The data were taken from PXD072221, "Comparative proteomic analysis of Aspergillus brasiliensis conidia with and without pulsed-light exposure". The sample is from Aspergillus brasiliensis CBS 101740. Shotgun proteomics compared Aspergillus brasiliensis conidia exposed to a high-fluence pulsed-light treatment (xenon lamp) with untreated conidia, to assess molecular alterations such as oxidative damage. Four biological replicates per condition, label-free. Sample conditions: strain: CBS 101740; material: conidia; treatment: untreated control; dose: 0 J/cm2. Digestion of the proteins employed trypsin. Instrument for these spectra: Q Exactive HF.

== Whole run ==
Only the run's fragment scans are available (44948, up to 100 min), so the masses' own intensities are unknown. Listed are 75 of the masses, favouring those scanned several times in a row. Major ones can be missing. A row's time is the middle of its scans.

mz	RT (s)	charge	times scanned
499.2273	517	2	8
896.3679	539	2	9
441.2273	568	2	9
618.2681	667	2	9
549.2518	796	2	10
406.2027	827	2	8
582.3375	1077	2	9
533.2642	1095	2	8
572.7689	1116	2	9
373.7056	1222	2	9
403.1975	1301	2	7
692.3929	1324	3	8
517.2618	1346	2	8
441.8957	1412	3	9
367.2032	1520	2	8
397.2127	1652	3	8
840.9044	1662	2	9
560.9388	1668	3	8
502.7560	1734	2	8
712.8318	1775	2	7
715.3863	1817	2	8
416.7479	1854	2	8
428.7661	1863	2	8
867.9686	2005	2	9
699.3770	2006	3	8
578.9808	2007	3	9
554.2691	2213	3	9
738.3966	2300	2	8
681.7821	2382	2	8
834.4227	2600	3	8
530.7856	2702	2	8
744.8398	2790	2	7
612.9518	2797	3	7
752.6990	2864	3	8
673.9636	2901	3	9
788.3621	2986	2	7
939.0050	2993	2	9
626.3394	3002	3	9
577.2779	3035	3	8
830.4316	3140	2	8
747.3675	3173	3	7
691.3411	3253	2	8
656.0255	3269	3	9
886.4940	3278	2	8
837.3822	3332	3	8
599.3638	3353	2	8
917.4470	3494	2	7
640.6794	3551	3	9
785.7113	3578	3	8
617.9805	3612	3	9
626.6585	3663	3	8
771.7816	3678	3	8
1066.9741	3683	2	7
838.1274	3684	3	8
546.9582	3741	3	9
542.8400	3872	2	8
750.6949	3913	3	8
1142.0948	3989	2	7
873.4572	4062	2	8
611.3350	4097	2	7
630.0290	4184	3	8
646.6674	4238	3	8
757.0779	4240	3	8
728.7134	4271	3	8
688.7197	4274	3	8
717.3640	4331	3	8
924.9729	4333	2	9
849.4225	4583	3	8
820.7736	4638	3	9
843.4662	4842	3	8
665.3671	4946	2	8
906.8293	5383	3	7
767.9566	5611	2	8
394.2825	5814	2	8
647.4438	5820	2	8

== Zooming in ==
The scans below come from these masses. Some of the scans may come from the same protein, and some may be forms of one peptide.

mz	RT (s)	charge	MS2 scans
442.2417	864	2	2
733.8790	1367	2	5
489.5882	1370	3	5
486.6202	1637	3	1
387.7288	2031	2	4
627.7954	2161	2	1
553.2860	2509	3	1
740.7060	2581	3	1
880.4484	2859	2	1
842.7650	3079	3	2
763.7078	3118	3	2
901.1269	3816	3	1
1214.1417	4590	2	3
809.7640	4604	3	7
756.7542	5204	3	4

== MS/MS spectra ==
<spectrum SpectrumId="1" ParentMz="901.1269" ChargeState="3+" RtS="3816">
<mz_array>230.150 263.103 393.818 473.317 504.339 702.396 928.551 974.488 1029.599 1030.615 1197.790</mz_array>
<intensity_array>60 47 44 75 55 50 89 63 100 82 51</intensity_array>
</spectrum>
Marked peaks: 473.317: y4; 702.396: y6 +ND; 928.551: y8 +LL; 1029.599: y9 +T; 263.103: b2 +FD; 230.150: internal TK
Possible identities: {"FDVTKC[Carbamidomethyl]PFSSNGDTITLLNDKGLR with an M+3 precursor": "55%"}
Source protein: LTD domain-containing protein (ASPBRDRAFT_61553, A0A1L9V2F2), if the peptide is right

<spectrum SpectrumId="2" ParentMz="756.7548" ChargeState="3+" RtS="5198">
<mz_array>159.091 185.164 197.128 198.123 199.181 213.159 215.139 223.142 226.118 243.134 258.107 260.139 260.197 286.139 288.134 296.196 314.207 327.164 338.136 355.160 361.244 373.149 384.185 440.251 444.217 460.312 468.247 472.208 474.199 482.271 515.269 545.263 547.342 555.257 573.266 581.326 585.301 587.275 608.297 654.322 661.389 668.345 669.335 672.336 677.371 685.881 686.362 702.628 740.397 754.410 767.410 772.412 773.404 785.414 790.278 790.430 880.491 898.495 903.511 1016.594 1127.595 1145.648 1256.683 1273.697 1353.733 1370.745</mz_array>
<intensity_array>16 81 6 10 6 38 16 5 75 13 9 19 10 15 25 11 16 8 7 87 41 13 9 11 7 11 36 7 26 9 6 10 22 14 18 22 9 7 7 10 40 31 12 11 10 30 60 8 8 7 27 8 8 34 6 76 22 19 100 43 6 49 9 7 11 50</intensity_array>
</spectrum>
Marked peaks: no ion series assigned
Possible identities: none found

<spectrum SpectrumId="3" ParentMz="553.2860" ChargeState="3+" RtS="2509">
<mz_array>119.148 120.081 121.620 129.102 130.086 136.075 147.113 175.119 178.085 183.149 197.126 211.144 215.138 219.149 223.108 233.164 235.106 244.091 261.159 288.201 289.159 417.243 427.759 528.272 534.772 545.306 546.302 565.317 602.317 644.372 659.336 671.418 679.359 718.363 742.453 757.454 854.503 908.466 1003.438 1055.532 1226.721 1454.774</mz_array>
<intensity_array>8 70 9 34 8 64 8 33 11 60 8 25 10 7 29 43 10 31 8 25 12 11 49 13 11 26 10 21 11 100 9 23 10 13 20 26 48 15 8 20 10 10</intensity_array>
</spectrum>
Marked peaks: 175.119: y1 +R; 565.317: y5; 679.359: y6 +N; 908.466: y8 +TQ; 1055.532: y9 +F; 528.272: y9^2+; 261.159: b2 +FI; 233.164: a2; 120.081: immonium F
Possible identities: {"FIDQVFTQNPHGVR": "90%"}
Source protein: Xylulose 5-phosphate/Fructose 6-phosphate phosphoketolase N-terminal domain-containing protein (ASPBRDRAFT_169859, A0A1L9UX12)
Likely also present: YSPIVQELR, 2+, precursor 552.81. Ions: 288.201: y2; 417.243: y3; 545.306: y4; 644.372: y5; 757.454: y6; 854.503: y7

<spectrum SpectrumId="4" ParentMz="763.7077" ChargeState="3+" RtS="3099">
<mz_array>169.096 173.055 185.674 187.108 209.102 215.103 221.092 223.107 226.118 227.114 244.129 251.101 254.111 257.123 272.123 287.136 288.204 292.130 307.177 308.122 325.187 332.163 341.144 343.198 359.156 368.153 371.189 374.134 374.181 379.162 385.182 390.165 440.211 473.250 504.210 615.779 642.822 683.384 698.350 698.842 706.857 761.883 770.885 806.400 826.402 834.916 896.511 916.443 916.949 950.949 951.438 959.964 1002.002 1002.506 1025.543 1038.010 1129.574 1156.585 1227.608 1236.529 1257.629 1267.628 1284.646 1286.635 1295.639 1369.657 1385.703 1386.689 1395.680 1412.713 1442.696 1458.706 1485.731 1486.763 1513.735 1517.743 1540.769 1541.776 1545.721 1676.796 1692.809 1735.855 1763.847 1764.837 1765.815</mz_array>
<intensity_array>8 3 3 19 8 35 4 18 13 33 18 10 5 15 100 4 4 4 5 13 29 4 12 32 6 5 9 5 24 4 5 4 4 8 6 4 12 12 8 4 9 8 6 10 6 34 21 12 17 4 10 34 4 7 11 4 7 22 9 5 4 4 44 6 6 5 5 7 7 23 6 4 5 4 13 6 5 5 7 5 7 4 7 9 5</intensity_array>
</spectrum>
Marked peaks: 227.114: y2 +AH; 374.181: y3 +F; 473.250: y4 +V; 683.384: y6 +PI; 896.511: y8 +GR; 1025.543: y9 +E; 1156.585: y10 +M; 1227.608: y11 +A; 1284.646: y12 +G; 642.822: y12^2+; 1412.713: y13 +Q; 706.857: y13^2+; 1540.769: y14 +Q; 770.885: y14^2+; 806.400: y15^2+ +A; 834.916: y16^2+ +G; 916.443: y17^2+ +Y; 959.964: y18^2+ +S; 1038.010: y20^2+ +GV; 215.103: b2 +VD; 272.123: b3 +G; 371.189: b4 +V; 209.102: y2-H2O; 1267.628: y12-NH3; 1395.680: y13-NH3; 698.350: y13-NH3^2+; 761.883: y14-H2O^2+; 826.402: y16-NH3^2+; 950.949: y18-H2O^2+; 951.438: y18-NH3^2+; 254.111: b3-H2O; 440.211: b5-H2O; 187.108: a2; 244.129: a3; 343.198: a4; 173.055: internal DG; 221.092: internal YG; 223.107: internal SY-CO; 251.101: internal SY; 257.123: internal QQ; 292.130: internal YGA; 308.122: internal SYG; 359.156: internal DGVS; 379.162: internal SYGA; 385.182: internal GAQQ; 916.949: y17^2+ isotope; 1541.776: y14 isotope
Possible identities: {"VDGVSYGAQQGAMEGRPIVFAH": "99%"}
Source protein: LTD domain-containing protein (ASPBRDRAFT_61553, A0A1L9V2F2)

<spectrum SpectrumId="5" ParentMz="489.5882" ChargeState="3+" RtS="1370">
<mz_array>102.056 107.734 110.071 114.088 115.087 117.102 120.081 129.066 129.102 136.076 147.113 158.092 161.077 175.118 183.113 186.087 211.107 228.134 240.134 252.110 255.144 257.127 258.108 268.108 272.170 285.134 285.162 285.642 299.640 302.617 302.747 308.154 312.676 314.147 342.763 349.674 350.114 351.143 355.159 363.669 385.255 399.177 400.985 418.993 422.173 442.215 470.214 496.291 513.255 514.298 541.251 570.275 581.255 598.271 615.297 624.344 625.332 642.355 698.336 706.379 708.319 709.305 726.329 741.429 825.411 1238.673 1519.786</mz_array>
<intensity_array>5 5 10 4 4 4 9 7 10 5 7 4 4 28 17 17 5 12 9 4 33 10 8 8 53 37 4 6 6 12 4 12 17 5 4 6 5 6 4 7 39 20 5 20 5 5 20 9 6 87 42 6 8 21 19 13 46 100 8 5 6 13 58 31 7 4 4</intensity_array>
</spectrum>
Marked peaks: 175.118: y1 +R; 272.170: y2 +P; 385.255: y3 +L; 514.298: y4 +E; 642.355: y5 +Q; 741.429: y6 +V; 285.134: b2 +FH; 399.177: b3 +N; 470.214: b4 +A; 541.251: b5 +A; 598.271: b6 +G; 299.640: b6^2+; 726.329: b7 +Q; 363.669: b7^2+; 158.092: y1-NH3; 255.144: y2-NH3; 496.291: y4-H2O; 624.344: y5-H2O; 625.332: y5-NH3; 312.676: y5-H2O^2+; 708.319: b7-H2O; 709.305: b7-NH3; 355.159: b7-NH3^2+; 442.215: a4; 513.255: a5; 570.275: a6; 698.336: a7; 129.066: internal AG; 186.087: internal NA; 228.134: internal QV; 252.110: internal HN; 258.108: internal QE; 314.147: internal NAAG; 102.056: immonium E; 110.071: immonium H; 120.081: immonium F
Possible identities: {"FHNAAGQVQELPR": "99%"}
Source protein: LTD domain-containing protein (ASPBRDRAFT_61553, A0A1L9V2F2)

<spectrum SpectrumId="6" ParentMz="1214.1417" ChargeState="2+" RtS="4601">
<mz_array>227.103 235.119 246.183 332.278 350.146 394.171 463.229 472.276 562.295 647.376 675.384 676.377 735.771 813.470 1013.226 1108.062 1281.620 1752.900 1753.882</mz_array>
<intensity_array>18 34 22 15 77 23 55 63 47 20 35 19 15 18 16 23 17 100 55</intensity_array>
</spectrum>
Marked peaks: 246.183: y2 +VK; 472.276: y4 +PE; 813.470: y7 +VLE; 1752.900: y16; 1108.062: y20^2+; 562.295: b5; 675.384: b6 +I; 227.103: internal EP; 235.119: internal PH; 350.146: internal PHD; 463.229: internal LPHD
Possible identities: {"VLPHDIPGTNNDIIDVLEPEVK": "90%"}
Source protein: LTD domain-containing protein (ASPBRDRAFT_61553, A0A1L9V2F2)

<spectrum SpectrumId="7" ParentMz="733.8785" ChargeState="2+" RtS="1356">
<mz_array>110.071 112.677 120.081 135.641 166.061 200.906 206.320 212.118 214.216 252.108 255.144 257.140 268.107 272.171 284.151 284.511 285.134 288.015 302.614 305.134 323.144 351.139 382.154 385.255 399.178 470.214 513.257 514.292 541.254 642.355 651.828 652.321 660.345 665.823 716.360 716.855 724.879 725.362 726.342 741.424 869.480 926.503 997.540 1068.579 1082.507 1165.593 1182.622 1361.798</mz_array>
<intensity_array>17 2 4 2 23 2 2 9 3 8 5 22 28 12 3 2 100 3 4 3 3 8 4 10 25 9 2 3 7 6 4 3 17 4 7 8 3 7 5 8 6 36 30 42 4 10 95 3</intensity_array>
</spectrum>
Same neutral mass as scan 5, at another charge and at about the same time. The peaks in common include scan 5's b3, b4, b5, y2, y3, y4, y5 and y6.
Marked peaks: 272.171: y2 +PR; 385.255: y3 +L; 514.292: y4 +E; 642.355: y5 +Q; 741.424: y6 +V; 869.480: y7 +Q; 926.503: y8 +G; 997.540: y9 +A; 1068.579: y10 +A; 1182.622: y11 +N; 660.345: y12^2+ +H; 285.134: b2 +FH; 399.178: b3 +N; 470.214: b4 +A; 541.254: b5 +A; 1082.507: b10; 255.144: y2-NH3; 1165.593: y11-NH3; 651.828: y12-NH3^2+; 382.154: b3-NH3; 257.140: a2; 513.257: a5; 724.879: parent-H2O^2+; 725.362: parent-NH3^2+; 252.108: internal HN; 323.144: internal HNA; 110.071: immonium H; 120.081: immonium F
Possible identities: {"FHNAAGQVQELPR": "99%"}
Source protein: LTD domain-containing protein (ASPBRDRAFT_61553, A0A1L9V2F2)

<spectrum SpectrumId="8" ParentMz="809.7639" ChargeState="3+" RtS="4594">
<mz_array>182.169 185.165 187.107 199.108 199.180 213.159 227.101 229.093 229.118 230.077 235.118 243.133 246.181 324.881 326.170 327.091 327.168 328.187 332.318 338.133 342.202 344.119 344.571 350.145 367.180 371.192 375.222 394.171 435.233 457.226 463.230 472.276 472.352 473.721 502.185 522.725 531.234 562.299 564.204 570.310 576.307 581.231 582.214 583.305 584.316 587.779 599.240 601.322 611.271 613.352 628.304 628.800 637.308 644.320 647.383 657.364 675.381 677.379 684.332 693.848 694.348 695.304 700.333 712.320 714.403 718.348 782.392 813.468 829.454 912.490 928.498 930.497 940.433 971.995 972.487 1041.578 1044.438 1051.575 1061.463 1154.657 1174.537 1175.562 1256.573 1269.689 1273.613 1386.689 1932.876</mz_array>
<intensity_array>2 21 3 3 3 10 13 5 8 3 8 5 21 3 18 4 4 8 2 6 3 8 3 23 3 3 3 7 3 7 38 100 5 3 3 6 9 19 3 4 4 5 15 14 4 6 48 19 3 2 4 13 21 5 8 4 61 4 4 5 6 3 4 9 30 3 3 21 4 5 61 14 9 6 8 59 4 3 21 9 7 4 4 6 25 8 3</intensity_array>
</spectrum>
Same neutral mass as scan 6, at another charge and at about the same time. The peaks in common include that scan's b5, b6, y2, y4 and y7.
Marked peaks: 246.181: y2 +VK; 375.222: y3 +E; 472.276: y4 +P; 601.322: y5 +E; 714.403: y6 +L; 813.468: y7 +V; 928.498: y8 +D; 1041.578: y9 +I; 1154.657: y10 +I; 1269.689: y11 +D; 213.159: b2 +VL; 562.299: b5 +PHD; 675.381: b6 +I; 829.454: b8 +PG; 930.497: b9 +T; 1273.613: b12 +NND; 637.308: b12^2+; 1386.689: b13 +I; 693.848: b13^2+; 583.305: y5-H2O; 657.364: b6-H2O; 912.490: b9-H2O; 1256.573: b12-NH3; 628.304: b12-H2O^2+; 628.800: b12-NH3^2+; 185.165: a2; 647.383: a6; 199.108: internal EP-CO; 227.101: internal EP; 229.093: internal NN; 229.118: internal DI; 230.077: internal ND; 235.118: internal PH; 243.133: internal LE; 326.170: internal DIP; 328.187: internal IDV; 342.202: internal DII; 344.119: internal NND; 350.145: internal PHD; 457.226: internal DIID; 463.230: internal LPHD; 599.240: internal PGTNND; 694.348: b13^2+ isotope
Possible identities: {"VLPHDIPGTNNDIIDVLEPEVK": "99%"}
Source protein: LTD domain-containing protein (ASPBRDRAFT_61553, A0A1L9V2F2)

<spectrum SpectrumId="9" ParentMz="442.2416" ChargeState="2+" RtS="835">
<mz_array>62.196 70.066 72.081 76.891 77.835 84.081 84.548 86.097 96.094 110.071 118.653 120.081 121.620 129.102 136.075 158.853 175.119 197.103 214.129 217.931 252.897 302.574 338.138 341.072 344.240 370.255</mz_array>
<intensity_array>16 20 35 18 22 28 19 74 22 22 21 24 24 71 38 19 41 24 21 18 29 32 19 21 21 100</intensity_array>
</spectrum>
Marked peaks: no ion series assigned
Possible identities: unidentified

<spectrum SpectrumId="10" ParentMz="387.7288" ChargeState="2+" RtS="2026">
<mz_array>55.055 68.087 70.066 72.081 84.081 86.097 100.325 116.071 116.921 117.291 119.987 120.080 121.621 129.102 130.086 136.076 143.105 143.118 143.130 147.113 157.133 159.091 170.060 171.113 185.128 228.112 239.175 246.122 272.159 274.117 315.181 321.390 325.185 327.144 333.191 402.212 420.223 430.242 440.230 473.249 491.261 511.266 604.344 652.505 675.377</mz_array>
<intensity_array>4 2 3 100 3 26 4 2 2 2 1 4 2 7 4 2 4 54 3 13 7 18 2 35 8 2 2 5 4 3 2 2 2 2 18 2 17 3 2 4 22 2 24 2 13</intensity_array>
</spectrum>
Marked peaks: 147.113: y1 +K; 333.191: y2 +W; 420.223: y3 +S; 491.261: y4 +A; 604.344: y5 +L; 675.377: y6 +A; 171.113: b2 +VA; 129.102: y1-H2O; 130.086: y1-NH3; 315.181: y2-H2O; 402.212: y3-H2O; 473.249: y4-H2O; 143.118: a2; 157.133: internal AL-CO; 185.128: internal AL; 246.122: internal SW-CO; 272.159: internal LAS; 274.117: internal SW; 72.081: immonium V; 84.081: immonium K-NH3; 86.097: immonium L/I; 159.091: immonium W
Possible identities: {"VALASWK": "99%"}
Source protein: LTD domain-containing protein (ASPBRDRAFT_61553, A0A1L9V2F2)

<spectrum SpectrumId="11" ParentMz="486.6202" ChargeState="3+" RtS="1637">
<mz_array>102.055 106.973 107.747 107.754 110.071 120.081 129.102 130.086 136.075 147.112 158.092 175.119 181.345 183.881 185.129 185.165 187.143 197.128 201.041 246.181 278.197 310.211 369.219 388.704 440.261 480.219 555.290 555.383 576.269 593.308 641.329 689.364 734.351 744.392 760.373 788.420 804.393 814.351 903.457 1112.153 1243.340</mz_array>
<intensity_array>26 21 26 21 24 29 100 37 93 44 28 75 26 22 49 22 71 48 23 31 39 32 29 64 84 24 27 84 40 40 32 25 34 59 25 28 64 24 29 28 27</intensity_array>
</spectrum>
Marked peaks: 147.112: y1 +K; 246.181: y2 +V; 555.383: y5 +PVL; 278.197: y5^2+; 641.329: b6; 804.393: b7 +Y; 903.457: b8 +V; 129.102: y1-H2O; 130.086: y1-NH3; 310.211: internal PVL; 136.075: immonium Y
Possible identities: {"KRPDSGYVPVLVK": "90%"}
Source protein: Nucleoporin Nup54 alpha-helical domain-containing protein (ASPBRDRAFT_28891, A0A1L9UQA7)

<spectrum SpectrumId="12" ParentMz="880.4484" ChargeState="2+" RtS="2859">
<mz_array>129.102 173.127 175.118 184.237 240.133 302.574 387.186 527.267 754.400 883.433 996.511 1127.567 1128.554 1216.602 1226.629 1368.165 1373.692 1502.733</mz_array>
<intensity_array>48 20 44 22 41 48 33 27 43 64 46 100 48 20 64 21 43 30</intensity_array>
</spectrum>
Marked peaks: 175.118: y1 +R; 527.267: y4 +TNH; 754.400: y6 +NL; 883.433: y7 +E; 996.511: y8 +L; 1127.567: y9 +M; 1226.629: y10 +V; 1373.692: y11 +F; 1502.733: y12 +E; 387.186: b3 +EKE; 240.133: b2-H2O; 1216.602: b10-NH3
Possible identities: {"EKEFVMLENLTNHR": "90%"}
Source protein: LTD domain-containing protein (ASPBRDRAFT_61553, A0A1L9V2F2)

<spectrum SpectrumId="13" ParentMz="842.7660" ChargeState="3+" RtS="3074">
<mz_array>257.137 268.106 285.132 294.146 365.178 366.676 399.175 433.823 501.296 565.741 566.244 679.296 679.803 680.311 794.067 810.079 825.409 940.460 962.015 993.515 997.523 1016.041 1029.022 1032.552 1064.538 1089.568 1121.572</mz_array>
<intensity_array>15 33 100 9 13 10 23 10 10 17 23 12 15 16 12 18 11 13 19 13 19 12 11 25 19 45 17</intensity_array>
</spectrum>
Marked peaks: 294.146: y2 +M[Oxidation]K; 365.178: y3 +A; 680.311: y6 +DSL; 993.515: y18^2+; 1029.022: y19^2+ +A; 1064.538: y20^2+ +A; 1121.572: y21^2+ +N; 285.132: b2 +FH; 399.175: b3 +N; 825.409: b8; 501.296: y5-CH4SO; 1032.552: y20-CH4SO^2+; 1089.568: y21-CH4SO^2+; 257.137: a2
Possible identities: {"FHNAAGQVQELPRDAVLDSLAM[Oxidation]K": "90%"}
Source protein: LTD domain-containing protein (ASPBRDRAFT_61553, A0A1L9V2F2)

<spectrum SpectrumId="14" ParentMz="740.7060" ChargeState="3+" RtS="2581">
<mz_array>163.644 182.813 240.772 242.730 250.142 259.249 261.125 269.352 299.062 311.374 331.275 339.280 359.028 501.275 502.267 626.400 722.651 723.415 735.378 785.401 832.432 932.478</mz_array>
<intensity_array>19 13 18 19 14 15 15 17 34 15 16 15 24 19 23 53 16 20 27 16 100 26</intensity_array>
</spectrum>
Marked peaks: 501.275: y5; 735.378: y7 +YA; 832.432: y8 +P; 785.401: b7; 932.478: b8 +F; 502.267: b9^2+ +A
Possible identities: {"KTQQLDAFAADQAPYAPASAR": "90%"}
Source protein: Protein kinase domain-containing protein (ASPBRDRAFT_124368, A0A1L9UMA7)

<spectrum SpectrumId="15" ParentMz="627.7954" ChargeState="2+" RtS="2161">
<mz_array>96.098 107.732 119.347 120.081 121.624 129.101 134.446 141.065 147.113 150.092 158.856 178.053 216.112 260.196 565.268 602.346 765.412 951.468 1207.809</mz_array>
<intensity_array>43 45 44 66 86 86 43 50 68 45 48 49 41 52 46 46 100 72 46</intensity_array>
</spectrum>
Marked peaks: 147.113: y1 +K; 260.196: y2 +I; 602.346: y6; 765.412: y7 +Y; 951.468: y9 +GE; 129.101: y1-H2O
Possible identities: {"DSTGEYGDVAIK": "90%"}
Source protein: Protein kinase domain-containing protein (ASPBRDRAFT_124368, A0A1L9UMA7)

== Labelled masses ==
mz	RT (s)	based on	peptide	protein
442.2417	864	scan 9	unassigned	-
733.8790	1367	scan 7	FHNAAGQVQELPR	LTD domain-containing protein (A0A1L9V2F2)
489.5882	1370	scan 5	FHNAAGQVQELPR	LTD domain-containing protein (A0A1L9V2F2)
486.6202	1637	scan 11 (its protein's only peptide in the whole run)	KRPDSGYVPVLVK	Nucleoporin Nup54 alpha-helical domain-containing protein (A0A1L9UQA7) (rests on one peptide)
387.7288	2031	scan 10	VALASWK	LTD domain-containing protein (A0A1L9V2F2)
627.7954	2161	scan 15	DSTGEYGDVAIK	Protein kinase domain-containing protein (A0A1L9UMA7)
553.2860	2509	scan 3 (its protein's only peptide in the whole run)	FIDQVFTQNPHGVR	Xylulose 5-phosphate/Fructose 6-phosphate phosphoketolase N-terminal domain-containing protein (A0A1L9UX12) (rests on one peptide)
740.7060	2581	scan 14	KTQQLDAFAADQAPYAPASAR	Protein kinase domain-containing protein (A0A1L9UMA7)
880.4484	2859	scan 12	EKEFVMLENLTNHR	LTD domain-containing protein (A0A1L9V2F2)
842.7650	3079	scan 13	FHNAAGQVQELPRDAVLDSLAM[Oxidation]K	LTD domain-containing protein (A0A1L9V2F2)
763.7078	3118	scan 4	VDGVSYGAQQGAMEGRPIVFAH	LTD domain-containing protein (A0A1L9V2F2)
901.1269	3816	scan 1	FDVTKC[Carbamidomethyl]PFSSNGDTITLLNDKGLR with an M+3 precursor (uncertain)	LTD domain-containing protein (A0A1L9V2F2), if the peptide is right
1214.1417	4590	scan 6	VLPHDIPGTNNDIIDVLEPEVK	LTD domain-containing protein (A0A1L9V2F2)
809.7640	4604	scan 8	VLPHDIPGTNNDIIDVLEPEVK	LTD domain-containing protein (A0A1L9V2F2)
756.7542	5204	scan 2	unassigned	-

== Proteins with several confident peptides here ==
- Scans 4, 5, 6, 7, 8, 10, 12 and 13: 6 peptides of LTD domain-containing protein (ASPBRDRAFT_61553, A0A1L9V2F2). These scans cover residues 138-159, 272-315 and 341-362 of its 362 residues. Scan 1 may belong here too.
- Scans 14 and 15: 2 peptides of Protein kinase domain-containing protein (ASPBRDRAFT_124368, A0A1L9UMA7). These scans cover residues 124-135 and 434-454 of its 633 residues.